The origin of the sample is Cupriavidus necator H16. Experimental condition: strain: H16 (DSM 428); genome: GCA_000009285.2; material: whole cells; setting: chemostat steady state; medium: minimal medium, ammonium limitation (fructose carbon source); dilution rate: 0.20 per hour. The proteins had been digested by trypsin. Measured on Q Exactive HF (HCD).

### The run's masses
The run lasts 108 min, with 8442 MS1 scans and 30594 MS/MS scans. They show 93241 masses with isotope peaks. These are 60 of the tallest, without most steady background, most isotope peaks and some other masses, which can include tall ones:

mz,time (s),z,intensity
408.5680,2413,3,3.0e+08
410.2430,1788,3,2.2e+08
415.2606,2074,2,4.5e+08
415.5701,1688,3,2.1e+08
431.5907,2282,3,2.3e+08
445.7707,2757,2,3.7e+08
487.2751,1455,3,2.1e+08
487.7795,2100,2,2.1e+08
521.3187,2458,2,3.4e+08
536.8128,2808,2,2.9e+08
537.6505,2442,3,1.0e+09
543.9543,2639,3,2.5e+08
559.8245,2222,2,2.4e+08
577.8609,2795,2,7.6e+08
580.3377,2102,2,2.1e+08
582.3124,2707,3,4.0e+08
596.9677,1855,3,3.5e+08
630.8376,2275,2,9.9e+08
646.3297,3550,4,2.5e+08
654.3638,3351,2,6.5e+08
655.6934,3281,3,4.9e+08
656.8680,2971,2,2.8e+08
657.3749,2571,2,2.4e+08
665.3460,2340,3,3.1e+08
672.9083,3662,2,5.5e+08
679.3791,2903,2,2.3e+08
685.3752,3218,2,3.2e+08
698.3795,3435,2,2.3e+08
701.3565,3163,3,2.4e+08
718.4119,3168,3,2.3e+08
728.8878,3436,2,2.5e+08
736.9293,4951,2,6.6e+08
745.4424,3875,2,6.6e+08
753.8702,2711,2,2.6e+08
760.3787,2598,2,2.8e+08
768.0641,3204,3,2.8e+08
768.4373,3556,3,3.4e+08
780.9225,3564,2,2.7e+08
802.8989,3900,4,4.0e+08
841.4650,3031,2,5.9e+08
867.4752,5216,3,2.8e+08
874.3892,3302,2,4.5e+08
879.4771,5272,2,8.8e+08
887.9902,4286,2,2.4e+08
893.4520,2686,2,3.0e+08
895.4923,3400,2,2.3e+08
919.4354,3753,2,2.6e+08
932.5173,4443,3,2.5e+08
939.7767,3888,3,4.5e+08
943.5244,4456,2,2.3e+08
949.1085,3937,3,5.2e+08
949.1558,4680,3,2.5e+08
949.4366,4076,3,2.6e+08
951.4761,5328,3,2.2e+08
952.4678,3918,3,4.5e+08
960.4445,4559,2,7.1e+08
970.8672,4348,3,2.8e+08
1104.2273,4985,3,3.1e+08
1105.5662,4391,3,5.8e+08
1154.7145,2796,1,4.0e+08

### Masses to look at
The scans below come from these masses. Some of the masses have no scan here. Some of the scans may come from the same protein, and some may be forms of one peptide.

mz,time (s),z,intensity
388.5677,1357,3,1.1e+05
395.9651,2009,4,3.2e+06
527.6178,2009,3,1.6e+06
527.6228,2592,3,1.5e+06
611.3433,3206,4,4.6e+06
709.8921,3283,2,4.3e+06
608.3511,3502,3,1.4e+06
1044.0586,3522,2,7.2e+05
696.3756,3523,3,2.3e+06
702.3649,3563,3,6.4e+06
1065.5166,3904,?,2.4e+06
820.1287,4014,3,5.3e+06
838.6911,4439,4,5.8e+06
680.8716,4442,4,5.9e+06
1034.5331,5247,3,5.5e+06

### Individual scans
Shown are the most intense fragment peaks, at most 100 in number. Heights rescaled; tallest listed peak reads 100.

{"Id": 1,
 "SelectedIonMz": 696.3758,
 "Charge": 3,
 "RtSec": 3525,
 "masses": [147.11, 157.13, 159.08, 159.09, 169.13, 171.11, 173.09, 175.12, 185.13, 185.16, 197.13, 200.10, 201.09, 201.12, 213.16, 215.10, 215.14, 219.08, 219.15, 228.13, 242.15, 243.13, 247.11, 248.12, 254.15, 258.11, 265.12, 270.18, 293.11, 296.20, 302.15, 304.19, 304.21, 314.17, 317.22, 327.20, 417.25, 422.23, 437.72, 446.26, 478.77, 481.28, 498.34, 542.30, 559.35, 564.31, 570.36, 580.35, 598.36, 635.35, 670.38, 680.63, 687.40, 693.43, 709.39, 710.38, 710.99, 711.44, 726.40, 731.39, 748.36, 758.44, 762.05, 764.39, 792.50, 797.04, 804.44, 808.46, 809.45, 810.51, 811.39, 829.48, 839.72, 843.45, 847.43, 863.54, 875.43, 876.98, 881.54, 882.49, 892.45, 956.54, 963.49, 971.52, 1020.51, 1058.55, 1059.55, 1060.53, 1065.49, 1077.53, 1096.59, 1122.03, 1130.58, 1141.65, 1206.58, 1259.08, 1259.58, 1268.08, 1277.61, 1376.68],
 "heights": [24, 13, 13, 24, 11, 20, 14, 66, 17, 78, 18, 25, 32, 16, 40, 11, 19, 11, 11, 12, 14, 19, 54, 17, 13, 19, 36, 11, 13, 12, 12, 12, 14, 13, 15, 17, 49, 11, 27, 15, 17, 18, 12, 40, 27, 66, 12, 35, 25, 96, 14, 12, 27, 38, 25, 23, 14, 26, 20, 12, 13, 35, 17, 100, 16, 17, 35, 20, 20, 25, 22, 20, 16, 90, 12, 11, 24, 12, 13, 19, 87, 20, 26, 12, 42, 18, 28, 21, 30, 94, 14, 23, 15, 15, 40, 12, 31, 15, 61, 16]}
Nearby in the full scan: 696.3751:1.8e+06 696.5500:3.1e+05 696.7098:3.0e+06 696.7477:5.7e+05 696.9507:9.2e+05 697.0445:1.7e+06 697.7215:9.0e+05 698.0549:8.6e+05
Candidate: VLGGLGTLVAEGGAQEAFLER - firm
Source protein: Flp pilus assembly ATPase (cpaE2, Q0K4T7)
Interpreted peaks: 159.08 (internal-GT) | 171.11 (internal-LG) | 173.09 (internal-AE-CO) | 175.12 (y1) | 185.16 (a2) | 197.13 (internal-TL-H2O) | 200.10 (internal-AQ) | 201.09 (internal-AE) | 213.16 (b2) | 215.14 (internal-TL) | 228.13 (internal-LGG) | 243.13 (internal-LE) | 258.11 (internal-QE) | 270.18 (b3) | 327.20 (b4) | 417.25 (y3) | 437.72 (y7-H2O^2) | 564.31 (y4) | 570.36 (a7) | 580.35 (b7-H2O) | 598.36 (b7) | 635.35 (y5) | 693.43 (b8-H2O) | 711.44 (b8) | 764.39 (y6) | 792.50 (b9-H2O) | 810.51 (b9) | 863.54 (b10-H2O) | 875.43 (y7-NH3) | 881.54 (b10) | 892.45 (y7) | 963.49 (y8) | 1020.51 (y9) | 1077.53 (y10) | 1206.58 (y11) | 1277.61 (y12) | 1376.68 (y13)
Probable second peptide in the scan: EYLADIDRYHWFDIRPADEELAAQLEAVK (5+, m/z 696.15): 147.11 (y1) | 293.11 (b2) | 317.22 (y3) | 446.26 (y4) | 559.35 (y5) | 687.40 (y6) | 758.44 (y7) | 829.48 (y8)

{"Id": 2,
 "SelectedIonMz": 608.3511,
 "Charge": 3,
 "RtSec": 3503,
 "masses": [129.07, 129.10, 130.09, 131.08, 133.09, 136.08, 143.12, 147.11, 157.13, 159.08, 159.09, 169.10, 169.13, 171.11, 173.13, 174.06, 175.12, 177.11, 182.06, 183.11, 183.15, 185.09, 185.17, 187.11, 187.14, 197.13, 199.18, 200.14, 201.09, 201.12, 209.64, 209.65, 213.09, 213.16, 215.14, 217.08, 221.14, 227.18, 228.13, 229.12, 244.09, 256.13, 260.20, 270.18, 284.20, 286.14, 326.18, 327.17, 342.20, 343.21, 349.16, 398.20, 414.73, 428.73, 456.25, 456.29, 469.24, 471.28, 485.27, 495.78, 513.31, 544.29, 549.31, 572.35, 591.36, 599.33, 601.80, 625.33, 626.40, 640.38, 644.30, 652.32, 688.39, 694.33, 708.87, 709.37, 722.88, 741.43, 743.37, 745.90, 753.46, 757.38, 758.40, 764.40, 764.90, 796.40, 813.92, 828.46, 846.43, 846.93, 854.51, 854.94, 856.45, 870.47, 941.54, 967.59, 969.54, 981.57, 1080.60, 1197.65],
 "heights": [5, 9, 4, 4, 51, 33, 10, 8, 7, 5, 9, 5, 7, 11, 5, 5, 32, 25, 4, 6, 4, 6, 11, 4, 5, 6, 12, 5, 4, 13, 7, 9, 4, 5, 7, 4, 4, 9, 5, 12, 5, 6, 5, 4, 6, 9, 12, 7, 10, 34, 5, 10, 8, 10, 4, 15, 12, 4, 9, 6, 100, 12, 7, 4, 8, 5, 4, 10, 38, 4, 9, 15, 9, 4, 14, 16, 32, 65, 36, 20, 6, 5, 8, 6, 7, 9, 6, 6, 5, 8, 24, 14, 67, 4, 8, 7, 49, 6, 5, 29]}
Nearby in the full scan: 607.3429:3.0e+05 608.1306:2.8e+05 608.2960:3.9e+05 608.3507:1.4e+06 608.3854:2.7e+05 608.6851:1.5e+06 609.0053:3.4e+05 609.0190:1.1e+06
Candidate: TDARAEVLLLDLGLPAR - firm
Source protein: Flp pilus assembly ATPase (cpaE2, Q0K4T7)
Interpreted peaks: 143.12 (internal-LG-CO) | 169.10 (internal-PA) | 171.11 (internal-LG) | 175.12 (y1) | 185.17 (internal-VL-CO) | 199.18 (internal-LL-CO) | 201.09 (internal-AE) | 201.12 (internal-EV-CO) | 213.16 (internal-VL) | 217.08 (b2) | 227.18 (internal-LL) | 229.12 (internal-EV) | 284.20 (internal-LGL) | 286.14 (internal-DLG) | 326.18 (y3-NH3) | 342.20 (internal-EVL) | 343.21 (y3) | 428.73 (b8^2) | 456.29 (y4) | 485.27 (b9^2) | 513.31 (y5) | 599.33 (b11^2) | 626.40 (y6) | 644.30 (b6) | 741.43 (y7) | 743.37 (b7) | 828.46 (a8) | 854.51 (y8) | 856.45 (b8) | 941.54 (a9) | 967.59 (y9) | 969.54 (b9) | 1197.65 (b11)

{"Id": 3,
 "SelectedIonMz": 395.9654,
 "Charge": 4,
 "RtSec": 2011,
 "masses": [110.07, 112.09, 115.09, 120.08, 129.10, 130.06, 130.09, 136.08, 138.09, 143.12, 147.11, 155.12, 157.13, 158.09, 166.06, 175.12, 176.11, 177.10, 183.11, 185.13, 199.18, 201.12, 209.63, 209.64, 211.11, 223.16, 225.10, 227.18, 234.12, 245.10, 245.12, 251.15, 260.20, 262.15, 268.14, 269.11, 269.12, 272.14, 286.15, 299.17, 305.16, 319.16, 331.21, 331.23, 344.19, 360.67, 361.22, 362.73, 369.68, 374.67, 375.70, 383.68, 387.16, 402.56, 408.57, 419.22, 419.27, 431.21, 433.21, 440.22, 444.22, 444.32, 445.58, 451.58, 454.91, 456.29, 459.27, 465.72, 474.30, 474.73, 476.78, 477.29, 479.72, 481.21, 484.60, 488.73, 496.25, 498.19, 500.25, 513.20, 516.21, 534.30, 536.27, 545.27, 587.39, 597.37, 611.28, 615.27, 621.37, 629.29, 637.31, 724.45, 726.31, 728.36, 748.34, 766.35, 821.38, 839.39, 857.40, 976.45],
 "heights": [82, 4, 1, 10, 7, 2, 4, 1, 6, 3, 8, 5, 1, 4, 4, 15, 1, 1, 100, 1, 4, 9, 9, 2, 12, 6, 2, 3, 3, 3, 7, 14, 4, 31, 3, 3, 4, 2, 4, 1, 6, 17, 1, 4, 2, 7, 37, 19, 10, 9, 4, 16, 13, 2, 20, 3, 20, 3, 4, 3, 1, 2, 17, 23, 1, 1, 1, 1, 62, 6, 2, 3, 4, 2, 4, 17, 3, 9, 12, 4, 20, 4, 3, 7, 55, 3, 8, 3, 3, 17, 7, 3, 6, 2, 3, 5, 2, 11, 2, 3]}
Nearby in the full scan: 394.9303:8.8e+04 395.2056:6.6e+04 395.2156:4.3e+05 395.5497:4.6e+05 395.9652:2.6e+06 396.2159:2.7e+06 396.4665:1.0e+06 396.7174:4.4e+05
Candidate: EVERDDLHLLVSR - firm
Source protein: Flp pilus assembly ATPase (cpaE2, Q0K4T7)
Interpreted peaks: 110.07 (Imm-H) | 112.09 (Imm-R-NH3) | 158.09 (y1-NH3) | 175.12 (y1) | 199.18 (internal-LL-CO) | 201.12 (a2) | 211.11 (b2-H2O) | 223.16 (internal-LH-CO) | 227.18 (internal-LL) | 245.12 (y2-NH3) | 251.15 (internal-LH) | 262.15 (y2) | 268.14 (internal-ER-H2O) | 272.14 (internal-RD) | 286.15 (internal-ER) | 344.19 (y3-NH3) | 361.22 (y3) | 362.73 (y6^2) | 387.16 (internal-RDD) | 408.57 (y10^3) | 419.27 (y7^2) | 451.58 (y11^3) | 456.29 (y4-H2O) | 474.30 (y4) | 476.78 (y8^2) | 477.29 (y8^2 M+1) | 481.21 (internal-DDLH) | 484.60 (y12^3) | 488.73 (b8-H2O^2) | 496.25 (b4-H2O) | 500.25 (internal-VERD) | 516.21 (internal-ERDD) | 534.30 (y9^2) | 545.27 (b9-H2O^2) | 587.39 (y5) | 611.28 (b5-H2O) | 629.29 (b5) | 724.45 (y6) | 726.31 (b6-H2O) | 839.39 (b7-H2O) | 857.40 (b7) | 976.45 (b8-H2O)

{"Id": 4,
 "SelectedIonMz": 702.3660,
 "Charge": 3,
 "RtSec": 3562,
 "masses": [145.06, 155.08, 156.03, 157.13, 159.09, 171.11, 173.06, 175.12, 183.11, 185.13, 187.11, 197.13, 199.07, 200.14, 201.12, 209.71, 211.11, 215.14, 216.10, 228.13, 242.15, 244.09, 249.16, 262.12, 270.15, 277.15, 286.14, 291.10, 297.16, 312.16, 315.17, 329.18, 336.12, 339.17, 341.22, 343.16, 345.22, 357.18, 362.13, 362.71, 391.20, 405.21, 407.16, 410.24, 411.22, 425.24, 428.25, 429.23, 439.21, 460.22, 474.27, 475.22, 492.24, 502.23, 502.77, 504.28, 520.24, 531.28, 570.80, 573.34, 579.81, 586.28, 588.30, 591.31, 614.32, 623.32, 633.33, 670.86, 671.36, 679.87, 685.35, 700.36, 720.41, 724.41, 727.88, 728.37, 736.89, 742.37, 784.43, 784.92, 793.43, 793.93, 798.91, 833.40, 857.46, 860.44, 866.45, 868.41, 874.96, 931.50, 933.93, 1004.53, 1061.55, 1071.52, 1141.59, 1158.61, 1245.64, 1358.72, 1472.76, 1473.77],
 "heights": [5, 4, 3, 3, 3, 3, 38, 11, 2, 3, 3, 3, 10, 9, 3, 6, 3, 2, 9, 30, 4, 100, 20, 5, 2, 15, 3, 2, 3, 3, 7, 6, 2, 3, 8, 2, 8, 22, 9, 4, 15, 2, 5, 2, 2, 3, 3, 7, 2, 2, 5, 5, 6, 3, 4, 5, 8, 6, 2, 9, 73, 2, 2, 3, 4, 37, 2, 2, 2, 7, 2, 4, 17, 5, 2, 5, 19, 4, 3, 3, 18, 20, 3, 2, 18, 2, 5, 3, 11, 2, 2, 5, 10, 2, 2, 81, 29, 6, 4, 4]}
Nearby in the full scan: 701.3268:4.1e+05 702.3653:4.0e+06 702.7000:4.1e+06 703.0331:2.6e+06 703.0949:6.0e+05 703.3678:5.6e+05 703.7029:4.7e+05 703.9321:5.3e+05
Candidate: DGALYLNLSPGFHFVEAVR - firm
Source protein: Flp pilus assembly ATPase (cpaE2, Q0K4T7)
Interpreted peaks: 145.06 (a2) | 155.08 (internal-PG) | 157.13 (internal-AL-CO) | 171.11 (internal-AV) | 173.06 (b2) | 175.12 (y1) | 183.11 (internal-LS-H2O) | 185.13 (internal-AL) | 200.14 (internal-LN-CO) | 201.12 (internal-LS) | 216.10 (a3) | 228.13 (internal-LN) | 242.15 (internal-GAL) | 244.09 (b3) | 249.16 (internal-LY-CO) | 277.15 (internal-LY) | 297.16 (internal-NLS-H2O) | 315.17 (internal-NLS) | 329.18 (a4) | 339.17 (b4-H2O) | 341.22 (internal-LNL) | 345.22 (y3) | 357.18 (b4) | 391.20 (internal-YLN) | 405.21 (internal-GALY) | 428.25 (internal-LNLS) | 429.23 (y7^2) | 439.21 (internal-PGFH) | 474.27 (y4) | 492.24 (a5) | 502.23 (b5-H2O) | 502.77 (y8^2) | 504.28 (internal-LYLN) | 520.24 (b5) | 531.28 (y9^2) | 570.80 (y10-H2O^2) | 573.34 (y5) | 579.81 (y10^2) | 586.28 (internal-PGFHF) | 614.32 (y11-H2O^2) | 623.32 (y11^2) | 633.33 (b6) | 670.86 (y12-H2O^2) | 671.36 (y12-H2O^2 M+1) | 679.87 (y12^2) | 685.35 (internal-PGFHFV) | 720.41 (y6) | 727.88 (y13-H2O^2) | 728.37 (y13-NH3^2) | 736.89 (y13^2) | 784.43 (y14-H2O^2) | 784.92 (y14-NH3^2) | 793.43 (y14^2) | 793.93 (y14^2 M+1) | 857.46 (y7) | 866.45 (y15-NH3^2) | 874.96 (y15^2) | 931.50 (y16^2) | 1004.53 (y8) | 1061.55 (y9) | 1141.59 (y10-NH3) | 1158.61 (y10) | 1245.64 (y11) | 1358.72 (y12) | 1472.76 (y13) | 1473.77 (y13 M+1)

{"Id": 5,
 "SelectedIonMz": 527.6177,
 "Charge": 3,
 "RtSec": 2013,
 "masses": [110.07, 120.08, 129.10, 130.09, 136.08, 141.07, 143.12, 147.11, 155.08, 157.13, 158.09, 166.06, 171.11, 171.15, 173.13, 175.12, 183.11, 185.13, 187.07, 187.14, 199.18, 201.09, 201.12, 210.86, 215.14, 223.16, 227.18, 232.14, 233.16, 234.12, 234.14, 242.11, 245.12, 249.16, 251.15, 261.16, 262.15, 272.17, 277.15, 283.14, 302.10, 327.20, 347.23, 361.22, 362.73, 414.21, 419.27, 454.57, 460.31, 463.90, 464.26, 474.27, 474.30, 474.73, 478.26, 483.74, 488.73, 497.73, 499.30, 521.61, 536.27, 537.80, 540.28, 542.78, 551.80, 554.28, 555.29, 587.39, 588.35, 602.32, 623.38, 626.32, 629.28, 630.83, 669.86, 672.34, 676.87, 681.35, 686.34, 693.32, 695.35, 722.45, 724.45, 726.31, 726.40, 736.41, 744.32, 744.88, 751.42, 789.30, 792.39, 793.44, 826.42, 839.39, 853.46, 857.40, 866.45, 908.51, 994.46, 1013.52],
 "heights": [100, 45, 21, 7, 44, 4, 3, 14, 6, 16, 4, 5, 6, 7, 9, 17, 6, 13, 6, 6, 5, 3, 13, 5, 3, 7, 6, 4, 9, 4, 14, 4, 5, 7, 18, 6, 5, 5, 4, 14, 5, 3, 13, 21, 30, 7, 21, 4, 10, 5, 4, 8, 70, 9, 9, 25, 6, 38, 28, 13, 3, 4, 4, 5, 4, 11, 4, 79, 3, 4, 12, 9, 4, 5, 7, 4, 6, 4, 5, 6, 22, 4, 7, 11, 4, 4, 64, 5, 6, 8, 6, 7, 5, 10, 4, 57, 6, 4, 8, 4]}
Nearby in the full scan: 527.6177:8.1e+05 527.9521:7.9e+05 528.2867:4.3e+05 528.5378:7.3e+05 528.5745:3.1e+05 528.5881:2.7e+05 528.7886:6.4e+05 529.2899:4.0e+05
The same neutral mass as scan 3, in a different charge state and at about the same time. The peaks in common include that scan's y1, y2, y3, y4, y5, y6, y6^2 and y7^2.
Candidate: EVERDDLHLLVSR - firm
Source protein: Flp pilus assembly ATPase (cpaE2, Q0K4T7)
Interpreted peaks: 110.07 (Imm-H) | 158.09 (y1-NH3) | 175.12 (y1) | 199.18 (internal-LL-CO) | 201.12 (a2) | 223.16 (internal-LH-CO) | 227.18 (internal-LL) | 245.12 (y2-NH3) | 251.15 (internal-LH) | 262.15 (y2) | 361.22 (y3) | 362.73 (y6^2) | 419.27 (y7^2) | 474.30 (y4) | 488.73 (b8-H2O^2) | 497.73 (b8^2) | 521.61 (p-H2O^3) | 554.28 (b9^2) | 587.39 (y5) | 629.28 (b5) | 676.87 (y11^2) | 695.35 (b12-NH3^2) | 724.45 (y6) | 726.31 (b6-H2O) | 726.40 (y12^2) | 744.32 (b6) | 839.39 (b7-H2O) | 857.40 (b7) | 994.46 (b8)

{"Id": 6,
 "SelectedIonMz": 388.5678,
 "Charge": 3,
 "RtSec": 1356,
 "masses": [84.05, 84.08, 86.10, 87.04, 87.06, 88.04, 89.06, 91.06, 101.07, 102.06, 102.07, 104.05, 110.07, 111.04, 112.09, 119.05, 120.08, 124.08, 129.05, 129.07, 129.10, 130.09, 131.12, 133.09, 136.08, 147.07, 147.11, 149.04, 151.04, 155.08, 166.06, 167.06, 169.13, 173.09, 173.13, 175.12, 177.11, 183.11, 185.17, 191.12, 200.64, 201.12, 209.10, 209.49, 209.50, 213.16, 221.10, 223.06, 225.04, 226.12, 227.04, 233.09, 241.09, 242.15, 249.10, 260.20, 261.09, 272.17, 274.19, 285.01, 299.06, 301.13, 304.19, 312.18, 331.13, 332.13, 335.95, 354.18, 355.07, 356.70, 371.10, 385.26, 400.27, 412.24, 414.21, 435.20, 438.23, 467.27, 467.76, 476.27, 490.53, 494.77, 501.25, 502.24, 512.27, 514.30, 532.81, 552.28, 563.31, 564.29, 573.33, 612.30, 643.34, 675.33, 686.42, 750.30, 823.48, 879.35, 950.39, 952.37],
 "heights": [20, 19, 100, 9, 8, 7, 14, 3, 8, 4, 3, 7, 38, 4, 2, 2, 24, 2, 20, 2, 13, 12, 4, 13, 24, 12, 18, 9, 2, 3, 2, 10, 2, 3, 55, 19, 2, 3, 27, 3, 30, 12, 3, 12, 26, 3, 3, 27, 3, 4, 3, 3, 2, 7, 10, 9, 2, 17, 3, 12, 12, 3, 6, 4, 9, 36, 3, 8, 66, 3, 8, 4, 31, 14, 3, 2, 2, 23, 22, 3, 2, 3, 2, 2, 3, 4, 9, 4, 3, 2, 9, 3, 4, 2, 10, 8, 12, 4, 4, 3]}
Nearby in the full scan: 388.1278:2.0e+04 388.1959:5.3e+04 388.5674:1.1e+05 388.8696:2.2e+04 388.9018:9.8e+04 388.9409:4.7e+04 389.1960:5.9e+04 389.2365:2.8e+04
Candidate: VIQHLNAQLK - firm
Source protein: Bacterioferritin (bfr2, Q0KEU2)
Interpreted peaks: 84.05 (Imm-Q-NH3) | 84.08 (Imm-K-NH3) | 86.10 (Imm-L/I) | 87.06 (Imm-N) | 101.07 (Imm-Q) | 110.07 (Imm-H) | 129.10 (y1-H2O) | 130.09 (y1-NH3) | 147.11 (y1) | 185.17 (a2) | 213.16 (b2) | 260.20 (y2) | 412.24 (y7^2) | 467.76 (y8-NH3^2) | 476.27 (y8^2) | 532.81 (y9^2) | 573.33 (y5) | 686.42 (y6) | 823.48 (y7)

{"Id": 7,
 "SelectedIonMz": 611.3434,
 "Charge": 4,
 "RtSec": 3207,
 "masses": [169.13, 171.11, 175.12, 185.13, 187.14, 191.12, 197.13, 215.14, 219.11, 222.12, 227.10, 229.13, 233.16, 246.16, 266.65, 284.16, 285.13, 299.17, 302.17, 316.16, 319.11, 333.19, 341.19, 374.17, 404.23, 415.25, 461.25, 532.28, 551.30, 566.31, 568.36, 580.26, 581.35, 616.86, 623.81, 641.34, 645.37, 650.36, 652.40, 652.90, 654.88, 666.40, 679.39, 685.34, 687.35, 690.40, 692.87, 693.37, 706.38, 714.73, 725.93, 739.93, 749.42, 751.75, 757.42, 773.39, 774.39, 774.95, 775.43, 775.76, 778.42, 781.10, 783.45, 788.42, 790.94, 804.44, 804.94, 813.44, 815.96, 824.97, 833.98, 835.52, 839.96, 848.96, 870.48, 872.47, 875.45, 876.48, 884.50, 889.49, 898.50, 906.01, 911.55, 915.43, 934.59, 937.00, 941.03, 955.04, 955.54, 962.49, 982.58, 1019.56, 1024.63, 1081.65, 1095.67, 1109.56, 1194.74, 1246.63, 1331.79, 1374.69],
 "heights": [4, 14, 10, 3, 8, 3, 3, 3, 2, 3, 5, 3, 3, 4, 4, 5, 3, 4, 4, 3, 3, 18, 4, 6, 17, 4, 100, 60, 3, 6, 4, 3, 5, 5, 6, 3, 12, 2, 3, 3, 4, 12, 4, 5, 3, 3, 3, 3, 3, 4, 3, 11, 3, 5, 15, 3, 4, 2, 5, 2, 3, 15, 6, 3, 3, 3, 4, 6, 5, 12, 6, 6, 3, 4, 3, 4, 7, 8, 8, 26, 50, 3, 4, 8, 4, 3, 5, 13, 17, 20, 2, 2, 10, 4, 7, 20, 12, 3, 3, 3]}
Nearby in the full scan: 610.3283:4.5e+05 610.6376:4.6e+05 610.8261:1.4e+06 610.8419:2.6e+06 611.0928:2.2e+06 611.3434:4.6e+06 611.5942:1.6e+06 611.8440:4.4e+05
Candidate: VAQLRPGLVFLHFSTELAGASAR at M+2 - firm
Source protein: Flp pilus assembly ATPase (cpaE2, Q0K4T7)
Interpreted peaks: 171.11 (b2) | 175.12 (y1) | 185.13 (internal-LA) | 222.12 (y5-H2O^2) | 229.13 (y2-NH3) | 246.16 (y2) | 266.65 (y6^2) | 285.13 (internal-HF) | 299.17 (b3) | 316.16 (y3-NH3) | 333.19 (y3) | 404.23 (y4) | 461.25 (y5) | 532.28 (y6) | 568.36 (b5) | 623.81 (y12^2) | 645.37 (y7) | 666.40 (b12^2) | 714.73 (y20^3) | 739.93 (b13^2) | 757.42 (y21^3) | 781.10 (y22^3) | 783.45 (b14^2) | 824.97 (b15-H2O^2) | 833.98 (b15^2) | 835.52 (b8) | 875.45 (y9) | 889.49 (b16-H2O^2) | 898.50 (b16^2) | 934.59 (b9) | 937.00 (y18^2) | 955.04 (b17^2) | 955.54 (b17^2 M+1) | 962.49 (y10) | 1081.65 (b10) | 1109.56 (y11) | 1194.74 (b11) | 1246.63 (y12) | 1331.79 (b12)

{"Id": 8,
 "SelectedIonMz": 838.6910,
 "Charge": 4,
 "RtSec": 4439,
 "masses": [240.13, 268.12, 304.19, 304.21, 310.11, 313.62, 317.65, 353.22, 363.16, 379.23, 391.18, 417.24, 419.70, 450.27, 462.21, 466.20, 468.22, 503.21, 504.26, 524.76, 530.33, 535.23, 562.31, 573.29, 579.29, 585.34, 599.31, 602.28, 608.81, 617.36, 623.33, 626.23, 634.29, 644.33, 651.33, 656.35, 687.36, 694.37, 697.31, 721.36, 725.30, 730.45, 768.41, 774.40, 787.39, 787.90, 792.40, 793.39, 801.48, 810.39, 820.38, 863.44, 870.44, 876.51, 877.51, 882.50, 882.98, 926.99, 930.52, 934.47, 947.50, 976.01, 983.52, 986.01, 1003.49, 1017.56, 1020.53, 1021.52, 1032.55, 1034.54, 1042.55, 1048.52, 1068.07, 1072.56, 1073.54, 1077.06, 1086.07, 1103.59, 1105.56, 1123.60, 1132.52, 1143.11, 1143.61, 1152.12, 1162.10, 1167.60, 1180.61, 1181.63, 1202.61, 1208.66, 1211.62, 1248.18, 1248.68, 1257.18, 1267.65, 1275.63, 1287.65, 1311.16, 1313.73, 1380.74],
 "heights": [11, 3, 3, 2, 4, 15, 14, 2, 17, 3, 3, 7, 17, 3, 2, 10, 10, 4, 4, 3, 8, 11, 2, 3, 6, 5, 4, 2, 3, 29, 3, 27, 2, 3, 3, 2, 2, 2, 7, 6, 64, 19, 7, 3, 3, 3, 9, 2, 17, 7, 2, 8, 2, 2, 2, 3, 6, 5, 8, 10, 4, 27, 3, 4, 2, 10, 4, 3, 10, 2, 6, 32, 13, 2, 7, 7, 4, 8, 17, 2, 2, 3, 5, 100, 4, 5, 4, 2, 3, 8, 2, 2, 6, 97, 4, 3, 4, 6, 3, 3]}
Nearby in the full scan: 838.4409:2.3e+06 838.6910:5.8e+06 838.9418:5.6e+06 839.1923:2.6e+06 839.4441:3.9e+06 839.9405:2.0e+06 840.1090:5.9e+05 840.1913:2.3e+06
Candidate: HGN(deam)GVC(cam)VLPLPAALGELRDISYSEAISLLER at M+1 - good
Source protein: Flp pilus assembly ATPase (cpaE2, Q0K4T7)
Interpreted peaks: 240.13 (internal-PAA) | 310.11 (b3) | 313.62 (b6^2) | 353.22 (internal-LPAA) | 363.16 (b7^2) | 379.23 (internal-PLPA) | 417.24 (y3) | 419.70 (b8^2) | 450.27 (internal-PLPAA) | 466.20 (b5) | 468.22 (b9^2) | 524.76 (b10^2) | 530.33 (y4) | 573.29 (b11^2) | 608.81 (b12^2) | 617.36 (y5) | 626.23 (b6) | 644.33 (b13^2) | 697.31 (a7) | 725.30 (b7) | 730.45 (y6) | 768.41 (y21^3) | 801.48 (y7) | 820.38 (b8-H2O) | 882.98 (y15^2) | 930.52 (y8) | 947.50 (y16^2) | 976.01 (y17^2) | 986.01 (b19^2) | 1017.56 (y9) | 1020.53 (a10) | 1032.55 (y18^2) | 1042.55 (b20^2) | 1048.52 (b10) | 1068.07 (y19^2) | 1077.06 (b21-H2O^2) | 1086.07 (b21^2) | 1103.59 (y20^2) | 1143.11 (y21-H2O^2) | 1143.61 (y21-NH3^2) | 1152.12 (y21^2) | 1167.60 (b22^2) | 1180.61 (y10) | 1202.61 (b23-NH3^2) | 1208.66 (y22^2) | 1248.18 (y23-H2O^2) | 1248.68 (y23-H2O^2 M+1) | 1257.18 (y23^2) | 1267.65 (y11) | 1275.63 (b24^2) | 1287.65 (b13) | 1311.16 (b25^2) | 1313.73 (y24^2) | 1380.74 (y12)

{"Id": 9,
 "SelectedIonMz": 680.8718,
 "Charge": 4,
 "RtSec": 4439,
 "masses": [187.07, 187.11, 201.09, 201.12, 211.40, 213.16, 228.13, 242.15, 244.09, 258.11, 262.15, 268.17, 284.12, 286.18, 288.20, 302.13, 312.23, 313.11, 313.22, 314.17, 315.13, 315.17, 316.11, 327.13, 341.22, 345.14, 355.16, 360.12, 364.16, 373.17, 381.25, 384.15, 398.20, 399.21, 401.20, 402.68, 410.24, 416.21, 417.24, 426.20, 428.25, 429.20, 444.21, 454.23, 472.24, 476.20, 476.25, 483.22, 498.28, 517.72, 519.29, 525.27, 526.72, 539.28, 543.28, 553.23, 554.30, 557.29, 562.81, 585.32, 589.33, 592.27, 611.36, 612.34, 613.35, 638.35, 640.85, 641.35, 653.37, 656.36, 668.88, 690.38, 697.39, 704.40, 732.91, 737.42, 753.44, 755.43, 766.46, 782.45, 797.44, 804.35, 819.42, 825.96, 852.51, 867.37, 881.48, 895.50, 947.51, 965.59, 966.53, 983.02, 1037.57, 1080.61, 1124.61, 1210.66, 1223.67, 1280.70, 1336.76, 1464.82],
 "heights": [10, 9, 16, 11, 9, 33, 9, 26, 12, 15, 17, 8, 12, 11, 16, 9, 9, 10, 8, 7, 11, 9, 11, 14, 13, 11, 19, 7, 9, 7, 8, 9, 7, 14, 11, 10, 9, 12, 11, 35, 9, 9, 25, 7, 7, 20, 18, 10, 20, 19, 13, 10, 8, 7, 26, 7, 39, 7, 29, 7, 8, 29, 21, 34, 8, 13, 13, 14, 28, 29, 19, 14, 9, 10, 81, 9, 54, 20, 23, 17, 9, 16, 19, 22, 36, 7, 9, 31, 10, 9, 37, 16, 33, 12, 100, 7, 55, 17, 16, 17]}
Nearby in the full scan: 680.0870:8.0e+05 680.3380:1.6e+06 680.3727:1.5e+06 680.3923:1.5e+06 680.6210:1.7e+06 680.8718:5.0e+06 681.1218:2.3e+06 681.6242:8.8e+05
Candidate: AADSVVLVADQSVGAIVSAAELVHELR at M+1 - firm
Source protein: Flp pilus assembly ATPase (cpaE2, Q0K4T7)
Interpreted peaks: 187.07 (internal-AD) | 187.11 (internal-SV) | 201.09 (internal-AE) | 213.16 (internal-VL) | 228.13 (internal-VGA) | 242.15 (internal-GAI) | 244.09 (internal-DQ) | 258.11 (b3) | 268.17 (internal-SVV-H2O) | 284.12 (internal-DSV-H2O) | 286.18 (internal-SVV) | 288.20 (y2) | 302.13 (internal-DSV) | 312.23 (internal-VVL) | 314.17 (internal-AEL) | 315.13 (internal-ADQ) | 315.17 (internal-QSV) | 327.13 (b4-H2O) | 341.22 (internal-VGAI) | 345.14 (b4) | 373.17 (internal-ADSV) | 401.20 (internal-DSVV) | 416.21 (a5) | 417.24 (y3) | 426.20 (b5-H2O) | 444.21 (b5) | 519.29 (y9^2) | 525.27 (b6-H2O) | 543.28 (b6) | 554.30 (y4) | 562.81 (y10^2) | 612.34 (y11^2) | 638.35 (b7-H2O) | 653.37 (y5) | 656.36 (b7) | 668.88 (y12^2) | 704.40 (y13^2) | 732.91 (y14^2) | 737.42 (b8-H2O) | 755.43 (b8) | 766.46 (y6) | 782.45 (y15^2) | 825.96 (y16^2) | 881.48 (y17-NH3^2) | 895.50 (y7) | 947.51 (y18^2) | 966.53 (y8) | 983.02 (y19^2) | 1037.57 (y9) | 1124.61 (y10) | 1223.67 (y11) | 1336.76 (y12) | 1464.82 (y14)

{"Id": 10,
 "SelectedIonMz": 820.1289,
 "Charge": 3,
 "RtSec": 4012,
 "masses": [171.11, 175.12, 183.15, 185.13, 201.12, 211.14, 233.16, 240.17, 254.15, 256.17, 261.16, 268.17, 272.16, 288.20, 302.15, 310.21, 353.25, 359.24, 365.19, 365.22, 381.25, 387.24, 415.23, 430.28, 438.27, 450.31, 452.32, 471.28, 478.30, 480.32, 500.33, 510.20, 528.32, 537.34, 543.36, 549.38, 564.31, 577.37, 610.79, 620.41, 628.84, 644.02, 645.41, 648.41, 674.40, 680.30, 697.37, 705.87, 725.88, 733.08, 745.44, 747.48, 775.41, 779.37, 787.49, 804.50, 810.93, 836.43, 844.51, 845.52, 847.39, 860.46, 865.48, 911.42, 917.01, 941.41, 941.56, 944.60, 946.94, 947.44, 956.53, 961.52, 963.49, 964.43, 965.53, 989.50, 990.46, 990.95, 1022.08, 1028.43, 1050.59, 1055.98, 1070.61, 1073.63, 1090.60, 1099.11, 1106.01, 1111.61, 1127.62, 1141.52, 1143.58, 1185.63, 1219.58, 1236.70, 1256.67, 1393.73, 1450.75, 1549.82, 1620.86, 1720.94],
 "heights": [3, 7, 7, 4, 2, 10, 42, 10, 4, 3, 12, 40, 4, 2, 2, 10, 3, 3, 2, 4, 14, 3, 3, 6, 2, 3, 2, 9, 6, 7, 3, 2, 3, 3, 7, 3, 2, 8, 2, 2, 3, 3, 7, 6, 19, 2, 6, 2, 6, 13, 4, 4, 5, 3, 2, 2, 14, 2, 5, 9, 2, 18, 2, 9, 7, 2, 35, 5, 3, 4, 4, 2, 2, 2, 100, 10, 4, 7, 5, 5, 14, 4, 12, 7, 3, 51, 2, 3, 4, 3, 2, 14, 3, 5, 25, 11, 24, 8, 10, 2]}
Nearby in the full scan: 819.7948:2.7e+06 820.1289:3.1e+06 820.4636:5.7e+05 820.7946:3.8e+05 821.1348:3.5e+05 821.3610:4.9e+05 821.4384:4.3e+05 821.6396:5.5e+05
Candidate: LFPGLPLVAVGHADEPGIMLAALR at M+1 - firm
Source protein: Flp pilus assembly ATPase (cpaE2, Q0K4T7)
Interpreted peaks: 171.11 (internal-GL) | 175.12 (y1) | 183.15 (internal-LP-CO) | 185.13 (internal-LA) | 211.14 (internal-LP) | 233.16 (a2) | 256.17 (internal-LAA) | 261.16 (b2) | 268.17 (internal-PGL) | 288.20 (y2) | 302.15 (internal-FPG) | 310.21 (internal-PLV) | 359.24 (y3) | 365.19 (internal-AVGH) | 365.22 (internal-PGLP) | 381.25 (internal-GLPL) | 387.24 (a4) | 415.23 (b4) | 430.28 (y4) | 471.28 (y9^2) | 478.30 (internal-PGLPL) | 480.32 (internal-PLVAV) | 500.33 (a5) | 528.32 (b5) | 537.34 (internal-PLVAVG) | 543.36 (y5) | 577.37 (internal-PGLPLV) | 628.84 (y12^2) | 674.40 (y6) | 697.37 (y13^2) | 725.88 (y14^2) | 733.08 (y22^3) | 775.41 (y15^2) | 787.49 (y7) | 810.93 (y16^2) | 844.51 (y8) | 860.46 (y17^2) | 917.01 (y18^2) | 941.56 (y9) | 956.53 (y19-H2O^2) | 965.53 (y19^2) | 1022.08 (y20^2) | 1050.59 (y21^2) | 1070.61 (y10) | 1090.60 (y22-NH3^2) | 1099.11 (y22^2) | 1185.63 (y11) | 1256.67 (y12) | 1393.73 (y13) | 1450.75 (y14) | 1549.82 (y15) | 1620.86 (y16)

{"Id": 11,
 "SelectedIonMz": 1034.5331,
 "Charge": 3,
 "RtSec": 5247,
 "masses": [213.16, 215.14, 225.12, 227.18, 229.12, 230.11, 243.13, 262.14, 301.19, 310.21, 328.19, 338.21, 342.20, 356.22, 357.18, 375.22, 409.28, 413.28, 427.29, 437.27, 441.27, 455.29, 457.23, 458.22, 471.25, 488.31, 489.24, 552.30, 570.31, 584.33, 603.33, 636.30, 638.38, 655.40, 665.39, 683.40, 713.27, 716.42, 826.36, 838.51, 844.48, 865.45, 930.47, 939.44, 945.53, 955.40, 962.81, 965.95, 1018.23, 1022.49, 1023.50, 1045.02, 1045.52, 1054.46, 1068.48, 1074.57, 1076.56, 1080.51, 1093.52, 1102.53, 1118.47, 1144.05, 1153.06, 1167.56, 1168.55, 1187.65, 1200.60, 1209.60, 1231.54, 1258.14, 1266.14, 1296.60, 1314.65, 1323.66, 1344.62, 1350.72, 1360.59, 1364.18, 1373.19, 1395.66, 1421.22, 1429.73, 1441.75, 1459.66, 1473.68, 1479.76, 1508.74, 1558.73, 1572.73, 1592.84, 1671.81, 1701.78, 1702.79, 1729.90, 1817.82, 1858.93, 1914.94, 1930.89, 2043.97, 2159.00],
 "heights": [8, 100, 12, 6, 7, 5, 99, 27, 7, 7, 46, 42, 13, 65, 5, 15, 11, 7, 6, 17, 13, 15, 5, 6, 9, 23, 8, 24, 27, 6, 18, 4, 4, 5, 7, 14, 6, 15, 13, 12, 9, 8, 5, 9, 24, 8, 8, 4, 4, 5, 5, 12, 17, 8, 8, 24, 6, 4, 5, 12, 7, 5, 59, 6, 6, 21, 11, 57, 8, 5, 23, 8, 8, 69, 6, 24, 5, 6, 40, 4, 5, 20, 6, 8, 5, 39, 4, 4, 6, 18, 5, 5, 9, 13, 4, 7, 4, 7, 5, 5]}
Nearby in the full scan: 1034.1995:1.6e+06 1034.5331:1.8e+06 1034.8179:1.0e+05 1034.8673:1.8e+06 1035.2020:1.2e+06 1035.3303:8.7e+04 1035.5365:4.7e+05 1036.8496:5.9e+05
Candidate: EILVDILTDTEEHIEYLETQLDLIDK at M+1 - firm
Source protein: Bacterioferritin (bfr2, Q0KEU2)
Interpreted peaks: 213.16 (internal-LV) | 215.14 (a2) | 225.12 (b2-H2O) | 227.18 (internal-IL) | 229.12 (internal-DI) | 230.11 (internal-TQ) | 243.13 (b2) | 262.14 (y2) | 328.19 (internal-LVD) | 338.21 (b3-H2O) | 342.20 (internal-DIL) | 356.22 (b3) | 357.18 (internal-QLD) | 375.22 (y3) | 427.29 (a4) | 437.27 (b4-H2O) | 441.27 (internal-ILVD) | 455.29 (b4) | 457.23 (internal-DLID) | 458.22 (internal-TQLD) | 488.31 (y4) | 552.30 (b5-H2O) | 570.31 (b5) | 603.33 (y5) | 655.40 (a6) | 665.39 (b6-H2O) | 683.40 (b6) | 716.42 (y6) | 844.48 (y7) | 865.45 (y14^2) | 945.53 (y8) | 1045.02 (y17^2) | 1045.52 (y17^2 M+1) | 1074.57 (y9) | 1093.52 (y18-H2O^2) | 1102.53 (y18^2) | 1144.05 (y19-H2O^2) | 1153.06 (y19^2) | 1187.65 (y10) | 1200.60 (y20-H2O^2) | 1209.60 (y20^2) | 1266.14 (y21^2) | 1314.65 (y22-H2O^2) | 1323.66 (y22^2) | 1350.72 (y11) | 1364.18 (y23-H2O^2) | 1373.19 (y23^2) | 1421.22 (y24-NH3^2) | 1429.73 (y24^2) | 1479.76 (y12) | 1508.74 (b13) | 1592.84 (y13) | 1729.90 (y14) | 1858.93 (y15)

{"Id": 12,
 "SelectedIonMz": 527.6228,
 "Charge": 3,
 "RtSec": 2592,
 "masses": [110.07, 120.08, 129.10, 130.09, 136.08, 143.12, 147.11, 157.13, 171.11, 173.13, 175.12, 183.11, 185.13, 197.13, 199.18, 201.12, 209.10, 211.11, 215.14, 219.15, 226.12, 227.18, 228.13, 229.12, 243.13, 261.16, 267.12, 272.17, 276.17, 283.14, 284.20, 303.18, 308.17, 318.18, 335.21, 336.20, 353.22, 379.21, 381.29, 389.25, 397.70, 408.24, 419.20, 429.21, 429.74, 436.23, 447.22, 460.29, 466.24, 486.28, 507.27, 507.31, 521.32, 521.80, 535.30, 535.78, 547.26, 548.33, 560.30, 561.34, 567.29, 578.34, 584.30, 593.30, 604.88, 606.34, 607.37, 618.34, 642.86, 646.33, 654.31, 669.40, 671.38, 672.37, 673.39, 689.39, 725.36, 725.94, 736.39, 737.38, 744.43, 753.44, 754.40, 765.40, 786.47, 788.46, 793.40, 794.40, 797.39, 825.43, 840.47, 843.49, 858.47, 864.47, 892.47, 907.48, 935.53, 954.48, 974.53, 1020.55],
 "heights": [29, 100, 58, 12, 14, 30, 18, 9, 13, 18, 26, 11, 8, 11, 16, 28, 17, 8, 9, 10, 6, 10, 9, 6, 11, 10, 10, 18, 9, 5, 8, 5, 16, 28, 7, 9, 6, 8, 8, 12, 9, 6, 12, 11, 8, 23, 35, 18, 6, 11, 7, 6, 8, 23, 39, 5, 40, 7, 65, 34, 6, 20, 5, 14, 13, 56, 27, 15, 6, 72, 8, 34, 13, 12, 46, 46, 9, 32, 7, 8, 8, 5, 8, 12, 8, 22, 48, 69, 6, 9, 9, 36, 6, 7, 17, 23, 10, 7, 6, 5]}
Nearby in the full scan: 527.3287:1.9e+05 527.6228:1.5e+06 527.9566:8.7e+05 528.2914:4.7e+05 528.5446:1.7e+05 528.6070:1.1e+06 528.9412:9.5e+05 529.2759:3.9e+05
Candidate: RFDQVFVQTALTR - firm
Source protein: Flp pilus assembly ATPase (cpaE2, Q0K4T7)
Interpreted peaks: 120.08 (Imm-F) | 175.12 (y1) | 276.17 (y2) | 336.20 (y6-H2O^2) | 389.25 (y3) | 419.20 (b3) | 460.29 (y4) | 547.26 (b4) | 618.34 (a5) | 646.33 (b5) | 671.38 (y6-H2O) | 672.37 (y6-NH3) | 689.39 (y6) | 765.40 (a6) | 788.46 (y7) | 793.40 (b6) | 864.47 (a7) | 892.47 (b7) | 935.53 (y8)
Probable second peptide in the scan: AHVAGVAMGLILEGNK (3+, m/z 527.29): 147.11 (y1) | 209.10 (b2) | 261.16 (y2) | 308.17 (b3) | 318.18 (y3) | 379.21 (b4) | 436.23 (b5) | 447.22 (y4) | 535.30 (b6) | 560.30 (y5) | 606.34 (b7) | 673.39 (y6) | 737.38 (b8) | 786.47 (y7) | 794.40 (b9) | 843.49 (y8) | 907.48 (b10) | 974.53 (y9)

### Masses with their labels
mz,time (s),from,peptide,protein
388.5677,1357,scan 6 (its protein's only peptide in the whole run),VIQHLNAQLK,bfr2 (rests on one peptide)
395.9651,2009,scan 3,EVERDDLHLLVSR,cpaE2
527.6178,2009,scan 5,EVERDDLHLLVSR,cpaE2
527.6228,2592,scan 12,RFDQVFVQTALTR,cpaE2
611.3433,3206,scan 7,VAQLRPGLVFLHFSTELAGASAR at M+2,cpaE2
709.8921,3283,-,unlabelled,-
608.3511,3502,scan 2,TDARAEVLLLDLGLPAR,cpaE2
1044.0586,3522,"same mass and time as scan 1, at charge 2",VLGGLGTLVAEGGAQEAFLER,cpaE2
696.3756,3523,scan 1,VLGGLGTLVAEGGAQEAFLER,cpaE2
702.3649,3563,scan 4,DGALYLNLSPGFHFVEAVR,cpaE2
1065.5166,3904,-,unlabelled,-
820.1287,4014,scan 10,LFPGLPLVAVGHADEPGIMLAALR at M+1,cpaE2
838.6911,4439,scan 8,HGN(deam)GVC(cam)VLPLPAALGELRDISYSEAISLLER at M+1,cpaE2
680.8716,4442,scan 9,AADSVVLVADQSVGAIVSAAELVHELR at M+1,cpaE2
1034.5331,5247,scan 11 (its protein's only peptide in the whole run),EILVDILTDTEEHIEYLETQLDLIDK at M+1,bfr2 (rests on one peptide)

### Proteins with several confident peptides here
- Scans 1, 2, 3, 4, 5, 7, 8, 9, 10 and 12: 9 peptides of Flp pilus assembly ATPase (cpaE2, Q0K4T7). These scans cover residues 20-63, 71-94, 168-203, 207-250, 277-303 and 306-318 of its 413 residues.
- Scans 6 and 11: 2 peptides of Bacterioferritin (bfr2, Q0KEU2). These scans cover residues 7-16 and 118-143 of its 159 residues.